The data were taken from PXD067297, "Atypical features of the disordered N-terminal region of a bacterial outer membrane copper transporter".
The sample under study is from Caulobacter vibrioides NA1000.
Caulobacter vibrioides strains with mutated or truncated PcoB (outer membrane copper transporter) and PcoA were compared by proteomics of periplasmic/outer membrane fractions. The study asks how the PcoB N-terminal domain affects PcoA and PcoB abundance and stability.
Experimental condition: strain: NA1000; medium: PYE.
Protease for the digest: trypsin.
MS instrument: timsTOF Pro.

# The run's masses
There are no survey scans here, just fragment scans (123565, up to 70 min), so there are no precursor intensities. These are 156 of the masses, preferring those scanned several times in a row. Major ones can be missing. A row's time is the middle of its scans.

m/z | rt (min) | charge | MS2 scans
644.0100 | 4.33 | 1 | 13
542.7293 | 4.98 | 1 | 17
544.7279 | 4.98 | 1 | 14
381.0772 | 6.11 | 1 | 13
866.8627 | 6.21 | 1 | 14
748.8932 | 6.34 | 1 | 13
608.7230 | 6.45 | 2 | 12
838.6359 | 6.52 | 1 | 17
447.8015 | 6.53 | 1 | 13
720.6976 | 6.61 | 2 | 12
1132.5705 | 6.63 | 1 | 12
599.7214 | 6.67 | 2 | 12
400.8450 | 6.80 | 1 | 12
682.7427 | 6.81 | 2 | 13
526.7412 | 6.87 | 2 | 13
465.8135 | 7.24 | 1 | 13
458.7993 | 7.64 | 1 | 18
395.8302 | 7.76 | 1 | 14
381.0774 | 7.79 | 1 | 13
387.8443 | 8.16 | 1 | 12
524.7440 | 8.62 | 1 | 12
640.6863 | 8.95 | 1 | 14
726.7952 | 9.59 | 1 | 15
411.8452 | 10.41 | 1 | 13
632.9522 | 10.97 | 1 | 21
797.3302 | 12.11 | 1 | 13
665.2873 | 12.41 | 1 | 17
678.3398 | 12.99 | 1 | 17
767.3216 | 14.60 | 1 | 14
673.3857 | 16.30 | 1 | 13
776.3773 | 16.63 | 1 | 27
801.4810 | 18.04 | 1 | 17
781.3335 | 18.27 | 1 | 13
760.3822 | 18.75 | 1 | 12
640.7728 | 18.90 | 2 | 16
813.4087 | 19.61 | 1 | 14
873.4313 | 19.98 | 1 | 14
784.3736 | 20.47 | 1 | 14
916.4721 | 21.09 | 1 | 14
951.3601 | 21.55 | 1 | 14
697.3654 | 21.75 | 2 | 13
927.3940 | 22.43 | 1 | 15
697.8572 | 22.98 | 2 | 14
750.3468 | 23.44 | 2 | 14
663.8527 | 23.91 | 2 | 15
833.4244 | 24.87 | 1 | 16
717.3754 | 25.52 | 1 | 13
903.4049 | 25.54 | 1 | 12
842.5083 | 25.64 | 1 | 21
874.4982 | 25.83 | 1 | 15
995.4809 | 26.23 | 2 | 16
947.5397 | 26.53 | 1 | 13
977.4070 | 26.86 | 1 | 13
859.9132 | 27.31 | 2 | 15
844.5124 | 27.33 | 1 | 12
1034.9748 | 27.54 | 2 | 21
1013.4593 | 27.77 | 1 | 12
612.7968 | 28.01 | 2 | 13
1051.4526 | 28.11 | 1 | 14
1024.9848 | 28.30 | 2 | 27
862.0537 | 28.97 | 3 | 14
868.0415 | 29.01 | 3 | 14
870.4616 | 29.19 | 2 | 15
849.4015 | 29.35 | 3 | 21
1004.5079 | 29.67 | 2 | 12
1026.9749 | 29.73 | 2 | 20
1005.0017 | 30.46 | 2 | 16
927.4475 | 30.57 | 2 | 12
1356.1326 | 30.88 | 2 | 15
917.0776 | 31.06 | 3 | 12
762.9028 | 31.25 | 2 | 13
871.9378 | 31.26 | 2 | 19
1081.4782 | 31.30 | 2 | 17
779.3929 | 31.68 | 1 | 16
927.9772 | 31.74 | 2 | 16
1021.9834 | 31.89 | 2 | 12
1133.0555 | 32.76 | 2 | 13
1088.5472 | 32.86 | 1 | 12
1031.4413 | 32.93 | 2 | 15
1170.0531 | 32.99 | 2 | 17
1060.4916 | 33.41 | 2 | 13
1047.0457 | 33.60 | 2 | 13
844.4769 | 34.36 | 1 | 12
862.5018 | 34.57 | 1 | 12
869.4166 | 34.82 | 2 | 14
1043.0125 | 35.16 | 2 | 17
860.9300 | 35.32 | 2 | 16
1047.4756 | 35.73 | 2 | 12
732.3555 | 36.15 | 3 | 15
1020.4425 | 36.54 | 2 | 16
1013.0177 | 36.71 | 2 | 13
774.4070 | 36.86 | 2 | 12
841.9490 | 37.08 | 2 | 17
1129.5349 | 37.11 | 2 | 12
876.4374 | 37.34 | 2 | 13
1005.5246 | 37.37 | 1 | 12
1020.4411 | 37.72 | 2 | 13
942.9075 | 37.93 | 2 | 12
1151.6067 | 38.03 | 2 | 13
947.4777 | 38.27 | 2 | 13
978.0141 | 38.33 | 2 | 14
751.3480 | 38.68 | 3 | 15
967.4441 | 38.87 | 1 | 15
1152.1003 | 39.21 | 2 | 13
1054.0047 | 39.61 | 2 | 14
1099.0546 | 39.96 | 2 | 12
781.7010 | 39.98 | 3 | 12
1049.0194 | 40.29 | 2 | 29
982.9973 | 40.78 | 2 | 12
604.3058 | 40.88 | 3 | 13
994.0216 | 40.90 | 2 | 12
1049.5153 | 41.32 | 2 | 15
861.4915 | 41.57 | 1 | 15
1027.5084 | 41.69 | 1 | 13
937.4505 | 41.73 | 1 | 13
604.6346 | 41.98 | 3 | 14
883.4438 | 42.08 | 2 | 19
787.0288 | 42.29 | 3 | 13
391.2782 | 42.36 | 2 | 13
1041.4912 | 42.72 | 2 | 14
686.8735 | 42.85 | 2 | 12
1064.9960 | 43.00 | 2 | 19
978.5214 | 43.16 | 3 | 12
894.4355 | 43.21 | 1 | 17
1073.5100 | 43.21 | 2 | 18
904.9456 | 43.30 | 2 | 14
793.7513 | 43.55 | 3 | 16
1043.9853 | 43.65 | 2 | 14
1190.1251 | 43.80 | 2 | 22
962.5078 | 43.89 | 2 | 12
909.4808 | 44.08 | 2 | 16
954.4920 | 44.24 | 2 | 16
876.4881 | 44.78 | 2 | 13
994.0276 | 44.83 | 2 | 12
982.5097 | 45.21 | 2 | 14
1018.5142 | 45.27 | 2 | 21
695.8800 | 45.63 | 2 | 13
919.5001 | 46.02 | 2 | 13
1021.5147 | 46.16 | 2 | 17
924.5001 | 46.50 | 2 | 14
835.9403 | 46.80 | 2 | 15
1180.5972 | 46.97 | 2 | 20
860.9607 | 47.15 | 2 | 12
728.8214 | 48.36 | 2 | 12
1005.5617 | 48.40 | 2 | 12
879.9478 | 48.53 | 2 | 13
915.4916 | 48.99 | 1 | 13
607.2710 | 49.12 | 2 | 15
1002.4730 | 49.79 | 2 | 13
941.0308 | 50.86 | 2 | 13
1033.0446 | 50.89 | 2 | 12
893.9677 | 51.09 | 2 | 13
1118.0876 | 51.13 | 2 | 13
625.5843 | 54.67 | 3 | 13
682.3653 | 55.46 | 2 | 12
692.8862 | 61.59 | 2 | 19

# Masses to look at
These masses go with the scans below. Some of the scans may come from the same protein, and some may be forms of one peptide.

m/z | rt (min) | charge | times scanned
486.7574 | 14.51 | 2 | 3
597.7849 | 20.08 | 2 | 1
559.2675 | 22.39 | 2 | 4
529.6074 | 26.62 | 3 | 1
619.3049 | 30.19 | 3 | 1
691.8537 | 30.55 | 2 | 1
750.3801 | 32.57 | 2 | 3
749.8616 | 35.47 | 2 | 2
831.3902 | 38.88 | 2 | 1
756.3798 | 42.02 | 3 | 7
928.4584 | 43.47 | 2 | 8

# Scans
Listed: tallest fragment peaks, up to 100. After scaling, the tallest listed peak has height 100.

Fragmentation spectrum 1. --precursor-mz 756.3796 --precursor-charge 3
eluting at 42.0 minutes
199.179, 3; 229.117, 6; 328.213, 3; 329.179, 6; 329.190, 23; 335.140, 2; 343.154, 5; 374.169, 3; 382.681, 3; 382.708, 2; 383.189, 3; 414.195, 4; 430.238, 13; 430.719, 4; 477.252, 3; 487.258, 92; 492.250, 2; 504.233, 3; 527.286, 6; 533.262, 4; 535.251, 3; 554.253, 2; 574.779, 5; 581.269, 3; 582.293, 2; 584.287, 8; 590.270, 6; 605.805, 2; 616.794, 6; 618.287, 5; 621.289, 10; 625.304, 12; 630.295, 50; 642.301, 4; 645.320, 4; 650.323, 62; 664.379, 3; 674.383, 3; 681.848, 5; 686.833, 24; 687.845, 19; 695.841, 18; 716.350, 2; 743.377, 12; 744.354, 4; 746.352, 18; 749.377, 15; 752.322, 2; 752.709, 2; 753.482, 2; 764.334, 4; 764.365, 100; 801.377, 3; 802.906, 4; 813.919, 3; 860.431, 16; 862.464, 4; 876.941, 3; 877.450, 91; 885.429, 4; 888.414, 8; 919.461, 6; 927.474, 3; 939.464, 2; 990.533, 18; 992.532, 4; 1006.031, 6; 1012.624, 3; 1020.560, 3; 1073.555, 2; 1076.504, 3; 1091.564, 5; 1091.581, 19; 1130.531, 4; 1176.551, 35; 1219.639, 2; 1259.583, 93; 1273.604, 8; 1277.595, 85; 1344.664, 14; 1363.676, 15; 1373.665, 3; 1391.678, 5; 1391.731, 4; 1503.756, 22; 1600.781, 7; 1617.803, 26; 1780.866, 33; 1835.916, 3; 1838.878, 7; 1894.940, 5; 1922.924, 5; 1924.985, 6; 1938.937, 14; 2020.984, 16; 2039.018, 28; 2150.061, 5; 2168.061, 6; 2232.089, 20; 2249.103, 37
Putative IDs:
1. VENALDKDYQTILNYGTPGR [secure, 99%]
From: Vitamin B12 receptor (CCNA_01826, A0A0H3C7I0)
Peak annotations:
229.117 → b2
329.190 → y3
374.169 → y7-NH3++
382.681 → y7++
414.195 → b4
430.238 → y4
430.719 → y8-NH3++
487.258 → y5
527.286 → b5
535.251 → internal-KDYQ
630.295 → b11-H2O++
642.301 → b6
650.323 → y6
686.833 → b12-H2O++
695.841 → b12++
743.377 → b13-H2O++
746.352 → y7-H2O
749.377 → y13++
764.365 → y7
860.431 → y8-NH3
877.450 → y8
885.429 → b8
919.461 → b16++
927.474 → y16++
990.533 → y9
1073.555 → y10-H2O
1091.581 → y10
1176.551 → b10
1219.639 → y11
1259.583 → b11-H2O
1277.595 → b11
1373.665 → b12-NH3
1503.756 → b13
1600.781 → b14-NH3
1617.803 → b14
1780.866 → b15
1835.916 → y16-H2O
1924.985 → y17
1938.937 → b17
2020.984 → y18-H2O
2039.018 → y18
2150.061 → y19-H2O
2168.061 → y19

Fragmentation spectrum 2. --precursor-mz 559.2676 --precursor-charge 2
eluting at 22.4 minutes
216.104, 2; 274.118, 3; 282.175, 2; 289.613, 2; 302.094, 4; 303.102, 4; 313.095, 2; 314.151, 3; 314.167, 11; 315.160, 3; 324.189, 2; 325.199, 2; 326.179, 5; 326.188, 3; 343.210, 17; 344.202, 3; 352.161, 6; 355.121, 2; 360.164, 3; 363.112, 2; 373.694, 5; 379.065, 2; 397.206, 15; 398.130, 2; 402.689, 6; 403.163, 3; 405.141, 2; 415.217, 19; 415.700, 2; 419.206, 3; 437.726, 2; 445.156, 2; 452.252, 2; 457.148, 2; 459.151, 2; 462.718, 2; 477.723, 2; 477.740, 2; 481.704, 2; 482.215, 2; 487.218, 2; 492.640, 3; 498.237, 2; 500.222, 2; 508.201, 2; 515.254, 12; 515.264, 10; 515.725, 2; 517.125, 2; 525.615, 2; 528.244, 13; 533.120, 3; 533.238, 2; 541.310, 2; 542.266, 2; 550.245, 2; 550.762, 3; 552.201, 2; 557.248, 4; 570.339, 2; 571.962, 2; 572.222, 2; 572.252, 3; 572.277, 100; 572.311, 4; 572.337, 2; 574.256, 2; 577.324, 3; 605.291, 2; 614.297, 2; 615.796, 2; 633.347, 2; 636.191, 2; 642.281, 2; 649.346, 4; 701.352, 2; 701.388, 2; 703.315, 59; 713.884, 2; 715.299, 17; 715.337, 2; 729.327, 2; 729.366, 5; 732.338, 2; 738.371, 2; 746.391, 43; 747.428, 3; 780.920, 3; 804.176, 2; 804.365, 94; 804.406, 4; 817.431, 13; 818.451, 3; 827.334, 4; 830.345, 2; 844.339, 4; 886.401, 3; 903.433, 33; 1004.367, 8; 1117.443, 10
Putative IDs:
1. DVVTMGGDPAR [secure, 99%]
From: Aspartyl/glutamyl-tRNA(Asn/Gln) amidotransferase subunit C (gatC, B8GZJ6)
Peak annotations:
314.167 → b3
325.199 → y3-H2O
326.179 → y3-NH3
343.210 → y3
352.161 → y7++
397.206 → b4-H2O
402.689 → y8++
415.217 → b4
515.254 → y5
528.244 → b5-H2O
550.762 → prec-NH3++
572.277 → y6
642.281 → b7-H2O
703.315 → y7
804.365 → y8
886.401 → y9-NH3
903.433 → y9

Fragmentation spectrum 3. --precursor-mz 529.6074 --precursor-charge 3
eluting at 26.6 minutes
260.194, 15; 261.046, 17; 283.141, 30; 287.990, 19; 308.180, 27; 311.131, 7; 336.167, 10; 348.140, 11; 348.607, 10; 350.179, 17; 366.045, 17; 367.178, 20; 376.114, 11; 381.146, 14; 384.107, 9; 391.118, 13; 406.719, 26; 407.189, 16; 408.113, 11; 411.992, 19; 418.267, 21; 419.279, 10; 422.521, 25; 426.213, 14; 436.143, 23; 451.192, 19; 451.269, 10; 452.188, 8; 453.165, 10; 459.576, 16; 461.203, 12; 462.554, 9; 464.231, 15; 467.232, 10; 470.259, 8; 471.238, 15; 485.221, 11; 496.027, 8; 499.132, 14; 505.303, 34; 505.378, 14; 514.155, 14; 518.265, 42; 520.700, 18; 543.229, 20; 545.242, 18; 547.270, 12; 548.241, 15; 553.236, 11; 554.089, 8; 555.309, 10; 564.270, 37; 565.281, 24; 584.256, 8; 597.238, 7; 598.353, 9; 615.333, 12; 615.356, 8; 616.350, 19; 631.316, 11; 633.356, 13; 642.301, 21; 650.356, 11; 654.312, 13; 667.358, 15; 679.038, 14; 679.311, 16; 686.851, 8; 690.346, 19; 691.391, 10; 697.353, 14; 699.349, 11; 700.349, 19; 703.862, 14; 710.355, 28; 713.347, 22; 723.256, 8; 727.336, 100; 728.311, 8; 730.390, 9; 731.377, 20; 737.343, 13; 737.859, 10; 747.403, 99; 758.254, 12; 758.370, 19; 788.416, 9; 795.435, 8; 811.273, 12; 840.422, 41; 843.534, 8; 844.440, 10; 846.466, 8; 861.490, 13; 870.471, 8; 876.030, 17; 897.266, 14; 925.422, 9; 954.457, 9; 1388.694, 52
Putative IDs:
1. PTHLDYLNQSTGLK [secure, 99%]
From: YciI-like protein (CCNA_00067, A0A0H3C3P4)
Peak annotations:
260.194 → y2
308.180 → y6-H2O++
336.167 → b3
418.267 → y4
505.303 → y5
564.270 → b5
615.356 → y6-H2O
633.356 → y6
727.336 → b6
747.403 → y7
840.422 → b7
954.457 → b8
1388.694 → y12

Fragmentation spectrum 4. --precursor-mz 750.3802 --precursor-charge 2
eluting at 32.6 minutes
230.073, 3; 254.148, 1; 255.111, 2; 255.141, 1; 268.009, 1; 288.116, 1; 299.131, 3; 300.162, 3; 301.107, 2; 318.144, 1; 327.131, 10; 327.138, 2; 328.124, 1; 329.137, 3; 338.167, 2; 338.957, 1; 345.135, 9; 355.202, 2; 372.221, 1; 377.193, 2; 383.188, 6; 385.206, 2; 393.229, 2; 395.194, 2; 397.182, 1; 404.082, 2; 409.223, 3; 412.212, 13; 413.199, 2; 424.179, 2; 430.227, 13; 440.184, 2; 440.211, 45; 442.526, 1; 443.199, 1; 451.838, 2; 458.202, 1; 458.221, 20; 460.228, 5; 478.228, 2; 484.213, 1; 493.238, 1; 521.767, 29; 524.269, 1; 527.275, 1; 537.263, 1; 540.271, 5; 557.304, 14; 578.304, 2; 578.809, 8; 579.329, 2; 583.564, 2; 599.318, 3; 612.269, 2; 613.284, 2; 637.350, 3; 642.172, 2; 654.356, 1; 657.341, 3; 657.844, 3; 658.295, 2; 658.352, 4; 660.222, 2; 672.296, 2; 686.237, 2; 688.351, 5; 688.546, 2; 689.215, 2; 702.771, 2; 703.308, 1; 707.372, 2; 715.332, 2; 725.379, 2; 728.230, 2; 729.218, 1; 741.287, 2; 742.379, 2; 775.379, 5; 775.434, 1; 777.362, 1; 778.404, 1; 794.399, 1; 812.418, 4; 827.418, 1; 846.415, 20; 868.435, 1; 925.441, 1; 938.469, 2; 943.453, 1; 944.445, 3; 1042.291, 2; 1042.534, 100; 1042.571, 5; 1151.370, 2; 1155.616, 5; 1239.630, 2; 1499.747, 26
Putative IDs:
1. GEGTIPVASMPGVER [secure, 99%]
From: Delta-aminolevulinic acid dehydratase (CCNA_01409, A0A0H3C809)
Peak annotations:
254.148 → internal-PGV
288.116 → internal-EGT
327.131 → b4-H2O
345.135 → b4
430.227 → a5
440.211 → b5-H2O
458.221 → b5
521.767 → y10++
537.263 → b6-H2O
540.271 → y5-NH3
557.304 → y5
578.304 → y11++
654.356 → b7
657.341 → y13++
657.844 → y13++ M+1
658.352 → y13++ M+2
688.351 → y6
707.372 → b8-H2O
725.379 → b8
775.379 → y7
794.399 → b9-H2O
812.418 → b9
846.415 → y8
925.441 → b10-H2O
943.453 → b10
1042.534 → y10
1155.616 → y11
1239.630 → y12-NH3
1499.747 → prec

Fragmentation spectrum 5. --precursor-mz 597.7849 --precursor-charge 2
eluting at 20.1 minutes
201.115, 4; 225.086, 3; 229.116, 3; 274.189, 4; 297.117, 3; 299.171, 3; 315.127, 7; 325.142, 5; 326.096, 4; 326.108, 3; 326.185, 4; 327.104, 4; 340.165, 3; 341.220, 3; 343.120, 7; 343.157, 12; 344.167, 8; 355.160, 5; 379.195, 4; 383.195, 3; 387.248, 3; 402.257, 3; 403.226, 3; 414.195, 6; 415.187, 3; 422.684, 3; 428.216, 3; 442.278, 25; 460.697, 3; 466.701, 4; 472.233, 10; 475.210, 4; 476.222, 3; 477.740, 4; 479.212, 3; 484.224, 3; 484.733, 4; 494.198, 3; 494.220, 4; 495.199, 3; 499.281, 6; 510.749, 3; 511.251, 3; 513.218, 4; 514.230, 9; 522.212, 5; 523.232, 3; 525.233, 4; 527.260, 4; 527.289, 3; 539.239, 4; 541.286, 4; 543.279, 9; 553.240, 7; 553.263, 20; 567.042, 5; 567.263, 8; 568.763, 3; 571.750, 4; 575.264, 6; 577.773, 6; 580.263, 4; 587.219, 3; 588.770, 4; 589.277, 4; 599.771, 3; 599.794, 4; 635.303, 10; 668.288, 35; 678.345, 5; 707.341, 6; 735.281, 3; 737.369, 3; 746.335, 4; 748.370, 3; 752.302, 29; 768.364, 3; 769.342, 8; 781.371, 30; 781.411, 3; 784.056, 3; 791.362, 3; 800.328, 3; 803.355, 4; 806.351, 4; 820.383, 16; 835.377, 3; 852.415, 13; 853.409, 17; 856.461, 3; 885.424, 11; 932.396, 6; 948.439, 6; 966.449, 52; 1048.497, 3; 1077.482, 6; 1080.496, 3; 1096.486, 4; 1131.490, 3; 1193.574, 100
Against scan 1, this peptide measures about 1072.56 Da lighter. Recurring here: that scan's b2, b4, b5 and b8. Moved by the same mass: scan 1's y17 to 852.415 (y7 here), y18 to 966.449 (y8 here).
Putative IDs:
1. VENALDKDYQ [secure, 99%]
From: Vitamin B12 receptor (CCNA_01826, A0A0H3C7I0)
Peak annotations:
229.116 → b2
297.117 → internal-ENA-H2O
299.171 → internal-NAL
315.127 → internal-ENA
343.157 → b3
414.195 → b4
428.216 → internal-ENAL
475.210 → y8-NH3++
527.289 → b5
539.239 → y9-H2O++
553.263 → y4
588.770 → prec-H2O++
589.277 → prec-NH3++
668.288 → y5
781.371 → y6
835.377 → y7-NH3
852.415 → y7
885.424 → b8
948.439 → y8-H2O
966.449 → y8
1048.497 → b9
1077.482 → y9-H2O

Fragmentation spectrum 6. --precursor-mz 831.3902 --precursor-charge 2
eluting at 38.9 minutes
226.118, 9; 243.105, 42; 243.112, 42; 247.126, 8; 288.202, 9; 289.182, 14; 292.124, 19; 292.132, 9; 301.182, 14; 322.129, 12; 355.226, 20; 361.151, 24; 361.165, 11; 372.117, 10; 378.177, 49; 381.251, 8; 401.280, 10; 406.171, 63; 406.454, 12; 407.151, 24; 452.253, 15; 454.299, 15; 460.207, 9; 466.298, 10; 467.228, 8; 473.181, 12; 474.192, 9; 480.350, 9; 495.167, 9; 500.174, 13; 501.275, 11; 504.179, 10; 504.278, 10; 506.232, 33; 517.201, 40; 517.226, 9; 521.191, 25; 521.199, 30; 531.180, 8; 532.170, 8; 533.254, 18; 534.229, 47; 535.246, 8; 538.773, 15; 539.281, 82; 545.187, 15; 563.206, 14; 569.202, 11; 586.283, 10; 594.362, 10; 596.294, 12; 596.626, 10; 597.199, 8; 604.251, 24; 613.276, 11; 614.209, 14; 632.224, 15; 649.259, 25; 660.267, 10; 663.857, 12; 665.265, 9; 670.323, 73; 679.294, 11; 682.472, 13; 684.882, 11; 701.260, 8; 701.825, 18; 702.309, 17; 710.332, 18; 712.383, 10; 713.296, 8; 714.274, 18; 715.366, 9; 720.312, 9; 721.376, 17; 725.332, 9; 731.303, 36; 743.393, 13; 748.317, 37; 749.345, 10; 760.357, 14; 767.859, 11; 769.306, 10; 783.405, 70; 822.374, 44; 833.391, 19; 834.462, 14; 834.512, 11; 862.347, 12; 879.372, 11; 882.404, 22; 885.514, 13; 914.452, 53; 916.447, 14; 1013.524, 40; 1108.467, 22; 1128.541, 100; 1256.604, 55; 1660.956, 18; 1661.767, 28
Putative IDs:
1. GANYQDVMIMSYAAK [secure, 99%]
From: Delta-aminolevulinic acid dehydratase (CCNA_01409, A0A0H3C809)
Peak annotations:
243.105 → b3
289.182 → y3
378.177 → a4
406.171 → b4
452.253 → y4
506.232 → a5
517.201 → b5-NH3
521.199 → internal-NYQD
534.229 → b5
539.281 → y5
632.224 → b6-NH3
649.259 → b6
670.323 → y6
701.825 → y12-NH3++
710.332 → y12++
731.303 → b7-NH3
748.317 → b7
783.405 → y7
822.374 → prec-H2O++
862.347 → b8-NH3
879.372 → b8
914.452 → y8
1013.524 → y9
1128.541 → y10
1256.604 → y11
1661.767 → prec

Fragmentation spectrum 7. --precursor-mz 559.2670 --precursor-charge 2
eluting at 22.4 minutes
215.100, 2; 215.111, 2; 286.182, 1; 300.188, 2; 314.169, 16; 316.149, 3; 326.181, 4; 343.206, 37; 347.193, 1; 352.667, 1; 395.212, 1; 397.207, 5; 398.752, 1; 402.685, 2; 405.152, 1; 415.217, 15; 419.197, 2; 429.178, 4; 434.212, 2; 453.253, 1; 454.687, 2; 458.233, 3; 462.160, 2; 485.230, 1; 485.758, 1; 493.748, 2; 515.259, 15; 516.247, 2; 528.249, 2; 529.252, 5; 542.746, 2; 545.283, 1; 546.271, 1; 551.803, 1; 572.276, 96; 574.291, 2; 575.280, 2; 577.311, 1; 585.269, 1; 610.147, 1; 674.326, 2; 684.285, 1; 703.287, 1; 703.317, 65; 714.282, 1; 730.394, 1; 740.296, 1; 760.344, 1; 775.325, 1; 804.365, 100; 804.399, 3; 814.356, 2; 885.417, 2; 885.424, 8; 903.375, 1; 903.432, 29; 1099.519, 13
The same precursor as scan 2 and at about the same time. The peaks in common include scan 2's b4, y3, y5, y6, y7, y8, y8++ and y9.
Putative IDs:
1. DVVTMGGDPAR [secure, 99%]
From: Aspartyl/glutamyl-tRNA(Asn/Gln) amidotransferase subunit C (gatC, B8GZJ6)
Peak annotations:
215.100 → b2
300.188 → internal-VVT
314.169 → b3
326.181 → y3-NH3
343.206 → y3
397.207 → b4-H2O
402.685 → y8++
415.217 → b4
458.233 → y4
515.259 → y5
528.249 → b5-H2O
572.276 → y6
585.269 → b6-H2O
703.317 → y7
775.325 → b8
804.365 → y8
885.424 → y9-H2O
903.432 → y9

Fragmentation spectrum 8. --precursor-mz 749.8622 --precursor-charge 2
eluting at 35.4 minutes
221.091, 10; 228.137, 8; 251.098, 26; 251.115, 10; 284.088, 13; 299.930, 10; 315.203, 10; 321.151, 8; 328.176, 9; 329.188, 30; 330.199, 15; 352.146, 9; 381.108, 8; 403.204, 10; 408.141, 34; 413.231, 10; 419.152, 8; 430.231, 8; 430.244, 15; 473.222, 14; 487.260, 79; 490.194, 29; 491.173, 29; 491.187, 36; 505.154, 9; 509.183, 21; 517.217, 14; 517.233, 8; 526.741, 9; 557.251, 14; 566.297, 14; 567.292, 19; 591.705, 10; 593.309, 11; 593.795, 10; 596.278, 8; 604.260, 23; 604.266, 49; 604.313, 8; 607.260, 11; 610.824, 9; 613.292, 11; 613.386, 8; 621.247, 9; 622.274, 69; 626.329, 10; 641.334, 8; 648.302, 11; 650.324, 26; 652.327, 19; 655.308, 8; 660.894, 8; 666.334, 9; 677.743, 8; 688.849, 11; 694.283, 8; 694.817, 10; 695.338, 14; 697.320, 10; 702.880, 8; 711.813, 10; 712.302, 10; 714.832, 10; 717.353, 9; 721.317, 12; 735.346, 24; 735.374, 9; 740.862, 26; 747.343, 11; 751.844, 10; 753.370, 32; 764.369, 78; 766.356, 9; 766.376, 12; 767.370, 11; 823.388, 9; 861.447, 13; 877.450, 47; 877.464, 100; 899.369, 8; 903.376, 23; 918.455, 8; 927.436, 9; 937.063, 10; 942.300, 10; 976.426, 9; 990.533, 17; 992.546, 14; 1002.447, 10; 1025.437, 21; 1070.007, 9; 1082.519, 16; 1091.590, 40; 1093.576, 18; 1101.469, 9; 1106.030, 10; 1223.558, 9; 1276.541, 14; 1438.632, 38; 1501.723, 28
Against scan 1, the neutral mass is about 768.41 Da lighter. Shared peaks include scan 1's y3, y4, y5, y6, y7, y8, y9 and y10. Moved by the same mass: scan 1's b10 to 408.141 (b3 here), b11 to 509.183 (b4 here), b13 to 735.346 (b6 here).
Putative IDs:
1. DYQ[Deamidated]TILNYGTPGR [probable, 95%]
From: Vitamin B12 receptor (CCNA_01826, A0A0H3C7I0)
Peak annotations:
251.098 → a2
329.188 → y3
408.141 → b3
430.231 → y8-H2O++
430.244 → y4
487.260 → y5
491.173 → b4-H2O
509.183 → b4
604.260 → b5-H2O
610.824 → y11++
622.274 → b5
650.324 → y6
717.353 → b6-H2O
735.346 → b6
740.862 → prec-H2O++
747.343 → y7-NH3
764.369 → y7
877.450 → y8
990.533 → y9
1091.590 → y10

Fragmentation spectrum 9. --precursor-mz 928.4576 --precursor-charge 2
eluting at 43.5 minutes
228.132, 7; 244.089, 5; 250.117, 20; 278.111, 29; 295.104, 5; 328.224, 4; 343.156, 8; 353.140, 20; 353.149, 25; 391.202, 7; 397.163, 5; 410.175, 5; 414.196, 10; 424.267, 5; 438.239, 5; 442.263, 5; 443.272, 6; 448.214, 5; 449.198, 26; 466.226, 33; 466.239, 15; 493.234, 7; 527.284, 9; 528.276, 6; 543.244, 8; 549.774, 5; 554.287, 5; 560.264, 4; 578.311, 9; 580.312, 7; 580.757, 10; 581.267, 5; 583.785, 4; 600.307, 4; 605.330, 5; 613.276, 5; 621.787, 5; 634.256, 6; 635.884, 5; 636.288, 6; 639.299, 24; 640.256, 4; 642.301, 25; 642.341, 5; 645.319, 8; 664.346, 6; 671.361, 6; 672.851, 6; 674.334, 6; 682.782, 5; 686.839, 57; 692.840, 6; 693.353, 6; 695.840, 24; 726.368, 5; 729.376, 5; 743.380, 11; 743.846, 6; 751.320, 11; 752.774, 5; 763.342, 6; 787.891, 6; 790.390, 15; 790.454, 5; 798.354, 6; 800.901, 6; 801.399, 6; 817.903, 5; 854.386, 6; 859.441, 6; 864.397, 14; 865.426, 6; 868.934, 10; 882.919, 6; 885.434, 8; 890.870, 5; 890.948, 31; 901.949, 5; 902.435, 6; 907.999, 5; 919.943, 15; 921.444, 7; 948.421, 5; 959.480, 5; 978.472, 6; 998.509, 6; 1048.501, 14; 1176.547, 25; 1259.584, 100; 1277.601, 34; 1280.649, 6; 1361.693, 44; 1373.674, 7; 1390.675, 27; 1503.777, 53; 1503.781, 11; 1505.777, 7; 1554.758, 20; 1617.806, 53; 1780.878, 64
Compared with scan 1, this peptide measures about 411.22 Da lighter. Shared peaks include scan 1's b6, b8, b10, b11, b12++, b13, b14 and b15. Moved by the same mass: scan 1's y7 to 353.149 (y3 here), y8 to 466.226 (y4 here).
Putative IDs:
1. VENALDKDYQTILNYG [secure, 99%]
From: Vitamin B12 receptor (CCNA_01826, A0A0H3C7I0)
Peak annotations:
228.132 → internal-LN
250.117 → internal-NY-CO
278.111 → internal-NY
328.224 → internal-TIL
343.156 → b3
353.149 → y3
414.196 → b4
442.263 → internal-TILN
449.198 → y4-NH3
466.226 → y4
527.284 → b5
639.299 → b11++
642.301 → b6
686.839 → b12-H2O++
695.840 → b12++
743.380 → b13-H2O++
800.901 → b14-NH3++
801.399 → b14-NH3++ M+1
885.434 → b8
890.948 → b15++
919.943 → prec-NH3++
1048.501 → b9
1176.547 → b10
1259.584 → b11-H2O
1277.601 → b11
1373.674 → b12-NH3
1390.675 → b12
1503.777 → b13
1617.806 → b14
1780.878 → b15

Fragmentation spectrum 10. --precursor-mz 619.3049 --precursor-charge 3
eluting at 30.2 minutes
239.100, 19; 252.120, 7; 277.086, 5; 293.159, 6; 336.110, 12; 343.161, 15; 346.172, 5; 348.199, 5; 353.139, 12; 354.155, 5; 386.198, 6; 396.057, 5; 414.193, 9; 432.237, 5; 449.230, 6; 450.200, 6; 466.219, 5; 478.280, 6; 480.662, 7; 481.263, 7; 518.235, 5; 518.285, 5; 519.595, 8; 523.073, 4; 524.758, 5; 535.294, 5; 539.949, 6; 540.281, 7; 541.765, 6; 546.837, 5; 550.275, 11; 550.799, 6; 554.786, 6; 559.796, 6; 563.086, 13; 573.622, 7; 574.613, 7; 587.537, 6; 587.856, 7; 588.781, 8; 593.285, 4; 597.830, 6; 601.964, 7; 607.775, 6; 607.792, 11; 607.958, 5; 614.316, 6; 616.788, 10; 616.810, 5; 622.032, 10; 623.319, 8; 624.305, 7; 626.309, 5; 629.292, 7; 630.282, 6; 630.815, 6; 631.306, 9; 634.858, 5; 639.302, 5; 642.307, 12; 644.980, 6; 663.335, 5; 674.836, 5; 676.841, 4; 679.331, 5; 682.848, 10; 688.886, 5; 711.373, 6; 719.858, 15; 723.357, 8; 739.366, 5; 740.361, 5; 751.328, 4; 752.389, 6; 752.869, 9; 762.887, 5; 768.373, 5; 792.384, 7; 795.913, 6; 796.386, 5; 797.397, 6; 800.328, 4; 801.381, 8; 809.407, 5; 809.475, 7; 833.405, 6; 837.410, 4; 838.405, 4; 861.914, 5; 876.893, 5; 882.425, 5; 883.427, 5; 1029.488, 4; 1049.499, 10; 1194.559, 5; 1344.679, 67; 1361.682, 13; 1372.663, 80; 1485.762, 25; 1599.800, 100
The same neutral mass as scan 9, at another charge, but 13 min earlier. Shared peaks include scan 9's b3, b4, b6, b11++ and y3.
Putative IDs:
1. VENALDKDYQTILNYG [secure, 99%]
From: Vitamin B12 receptor (CCNA_01826, A0A0H3C7I0)
Peak annotations:
239.100 → y2
343.161 → b3
353.139 → y3
414.193 → b4
524.758 → b9++
588.781 → b10++
614.316 → a6
624.305 → b6-H2O
639.302 → b11++
642.307 → b6
663.335 → y6-NH3
752.389 → b13++
809.407 → b14++
882.425 → b15-NH3++
1372.663 → b12-H2O
1485.762 → b13-H2O
1599.800 → b14-H2O

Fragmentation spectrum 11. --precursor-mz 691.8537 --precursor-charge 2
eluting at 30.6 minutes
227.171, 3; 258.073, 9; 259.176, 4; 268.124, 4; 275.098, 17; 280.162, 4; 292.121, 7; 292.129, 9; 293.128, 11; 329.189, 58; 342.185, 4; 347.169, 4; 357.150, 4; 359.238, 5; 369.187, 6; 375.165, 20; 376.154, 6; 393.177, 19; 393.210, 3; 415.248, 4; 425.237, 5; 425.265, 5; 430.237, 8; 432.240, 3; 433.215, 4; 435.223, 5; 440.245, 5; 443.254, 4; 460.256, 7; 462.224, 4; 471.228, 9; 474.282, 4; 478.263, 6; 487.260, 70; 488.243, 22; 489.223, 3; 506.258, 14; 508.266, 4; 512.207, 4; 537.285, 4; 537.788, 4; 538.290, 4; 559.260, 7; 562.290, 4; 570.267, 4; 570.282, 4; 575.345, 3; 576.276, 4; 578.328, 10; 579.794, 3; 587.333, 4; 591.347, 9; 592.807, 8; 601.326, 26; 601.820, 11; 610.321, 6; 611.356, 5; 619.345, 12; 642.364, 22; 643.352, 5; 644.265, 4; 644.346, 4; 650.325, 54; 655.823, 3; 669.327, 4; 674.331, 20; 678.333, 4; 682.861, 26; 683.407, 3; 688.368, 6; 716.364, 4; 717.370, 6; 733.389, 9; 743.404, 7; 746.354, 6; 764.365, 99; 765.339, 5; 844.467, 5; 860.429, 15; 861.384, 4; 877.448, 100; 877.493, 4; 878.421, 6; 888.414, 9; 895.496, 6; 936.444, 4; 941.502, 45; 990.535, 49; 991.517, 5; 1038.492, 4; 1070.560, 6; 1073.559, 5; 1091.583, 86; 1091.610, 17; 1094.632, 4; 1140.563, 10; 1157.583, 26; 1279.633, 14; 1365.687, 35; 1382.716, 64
Against scan 1, this peptide measures about 884.42 Da lighter. Recurring here: scan 1's y3, y4, y5, y6, y7, y8, y9 and y10. Moved by the same mass: that scan's b10 to 292.129 (b2 here), b11 to 393.177 (b3 here), b13 to 619.345 (b5 here), b14 to 733.389 (b6 here).
Putative IDs:
1. YQTILNYGTPGR [secure, 99%]
From: Vitamin B12 receptor (CCNA_01826, A0A0H3C7I0)
Peak annotations:
275.098 → b2-NH3
292.129 → b2
329.189 → y3
375.165 → b3-H2O
376.154 → b3-NH3
393.177 → b3
430.237 → y4
478.263 → a4
487.260 → y5
488.243 → b4-H2O
506.258 → b4
537.285 → y10-H2O++
537.788 → y10-NH3++
538.290 → y10-NH3++ M+1
591.347 → a5
601.326 → b5-H2O
610.321 → y11++
619.345 → b5
650.325 → y6
716.364 → b6-NH3
733.389 → b6
746.354 → y7-H2O
764.365 → y7
860.429 → y8-NH3
877.448 → y8
936.444 → b8-NH3
990.535 → y9
1073.559 → y10-H2O
1091.583 → y10

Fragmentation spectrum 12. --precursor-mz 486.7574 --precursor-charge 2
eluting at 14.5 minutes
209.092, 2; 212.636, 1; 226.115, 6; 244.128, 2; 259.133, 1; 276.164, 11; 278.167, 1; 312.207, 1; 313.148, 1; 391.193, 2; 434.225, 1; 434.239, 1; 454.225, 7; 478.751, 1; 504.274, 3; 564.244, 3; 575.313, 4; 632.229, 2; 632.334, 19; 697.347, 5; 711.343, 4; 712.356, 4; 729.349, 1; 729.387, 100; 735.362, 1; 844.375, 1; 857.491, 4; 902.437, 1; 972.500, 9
Putative IDs:
1. DKPGALDTR [secure, 99%]
From: YciI-like protein (CCNA_00067, A0A0H3C3P4)
Peak annotations:
226.115 → b2-H2O
244.128 → b2
276.164 → y2
391.193 → y3
454.225 → internal-PGALD
504.274 → y4
575.313 → y5
632.334 → y6
697.347 → b7
712.356 → y7-NH3
729.387 → y7

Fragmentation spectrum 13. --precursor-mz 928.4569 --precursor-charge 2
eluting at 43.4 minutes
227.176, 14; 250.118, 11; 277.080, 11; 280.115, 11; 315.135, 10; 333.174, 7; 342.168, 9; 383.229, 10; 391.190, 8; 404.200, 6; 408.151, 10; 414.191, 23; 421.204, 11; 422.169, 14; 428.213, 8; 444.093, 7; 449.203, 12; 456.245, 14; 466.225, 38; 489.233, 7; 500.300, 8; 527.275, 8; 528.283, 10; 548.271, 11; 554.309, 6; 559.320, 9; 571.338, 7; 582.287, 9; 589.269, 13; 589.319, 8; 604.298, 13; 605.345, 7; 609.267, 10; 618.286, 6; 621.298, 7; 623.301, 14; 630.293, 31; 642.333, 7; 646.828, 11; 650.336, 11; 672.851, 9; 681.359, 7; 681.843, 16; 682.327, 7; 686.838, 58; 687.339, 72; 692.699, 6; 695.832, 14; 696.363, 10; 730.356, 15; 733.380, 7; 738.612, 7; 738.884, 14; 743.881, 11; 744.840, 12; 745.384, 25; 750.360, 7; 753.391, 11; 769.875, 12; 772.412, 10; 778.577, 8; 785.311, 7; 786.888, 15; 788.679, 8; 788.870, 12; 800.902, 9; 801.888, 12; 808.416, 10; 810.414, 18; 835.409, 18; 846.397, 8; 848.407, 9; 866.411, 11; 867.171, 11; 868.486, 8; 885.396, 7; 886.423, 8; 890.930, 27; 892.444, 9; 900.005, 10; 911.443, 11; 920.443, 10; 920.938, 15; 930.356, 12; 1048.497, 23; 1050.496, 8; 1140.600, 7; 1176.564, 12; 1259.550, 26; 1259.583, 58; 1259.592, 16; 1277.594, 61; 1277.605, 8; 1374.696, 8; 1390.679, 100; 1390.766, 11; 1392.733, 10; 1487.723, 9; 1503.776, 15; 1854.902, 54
The same precursor as scan 9 and at about the same time. Shared peaks include that scan's b5, b9, b10, b11, b12, b13, b15++ and y4.
Putative IDs:
1. VENALDKDYQTILNYG [secure, 99%]
From: Vitamin B12 receptor (CCNA_01826, A0A0H3C7I0)
Peak annotations:
414.191 → b4
428.213 → internal-ENAL
449.203 → y4-NH3
466.225 → y4
527.275 → b5
630.293 → b11-H2O++
686.838 → b12-H2O++
687.339 → b12-NH3++
743.881 → b13-NH3++
753.391 → b7-NH3
800.902 → b14-NH3++
808.416 → y7
890.930 → b15++
1048.497 → b9
1176.564 → b10
1259.592 → b11-H2O
1277.605 → b11
1390.679 → b12
1503.776 → b13

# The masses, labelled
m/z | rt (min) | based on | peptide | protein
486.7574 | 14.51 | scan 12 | DKPGALDTR | YciI-like protein (A0A0H3C3P4)
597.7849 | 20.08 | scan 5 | VENALDKDYQ | Vitamin B12 receptor (A0A0H3C7I0)
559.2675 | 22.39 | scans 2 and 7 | DVVTMGGDPAR | gatC
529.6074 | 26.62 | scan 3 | PTHLDYLNQSTGLK | YciI-like protein (A0A0H3C3P4)
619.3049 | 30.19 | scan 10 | VENALDKDYQTILNYG | Vitamin B12 receptor (A0A0H3C7I0)
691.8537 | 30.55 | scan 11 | YQTILNYGTPGR | Vitamin B12 receptor (A0A0H3C7I0)
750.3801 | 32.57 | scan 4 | GEGTIPVASMPGVER | Delta-aminolevulinic acid dehydratase (A0A0H3C809)
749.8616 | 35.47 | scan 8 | DYQ[Deamidated]TILNYGTPGR | Vitamin B12 receptor (A0A0H3C7I0)
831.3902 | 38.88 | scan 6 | GANYQDVMIMSYAAK | Delta-aminolevulinic acid dehydratase (A0A0H3C809)
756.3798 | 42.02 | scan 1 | VENALDKDYQTILNYGTPGR | Vitamin B12 receptor (A0A0H3C7I0)
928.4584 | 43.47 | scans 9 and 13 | VENALDKDYQTILNYG | Vitamin B12 receptor (A0A0H3C7I0)

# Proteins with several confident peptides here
- Scans 1, 5, 8, 9, 10, 11 and 13: 5 peptides of Vitamin B12 receptor (CCNA_01826, A0A0H3C7I0). These scans cover residues 621-640 of its 650 residues.
- Scans 3 and 12: 2 peptides of YciI-like protein (CCNA_00067, A0A0H3C3P4). These scans cover residues 10-18 and 23-36 of its 93 residues.
- Scans 4 and 6: 2 peptides of Delta-aminolevulinic acid dehydratase (CCNA_01409, A0A0H3C809). These scans cover residues 46-60 and 188-202 of its 334 residues.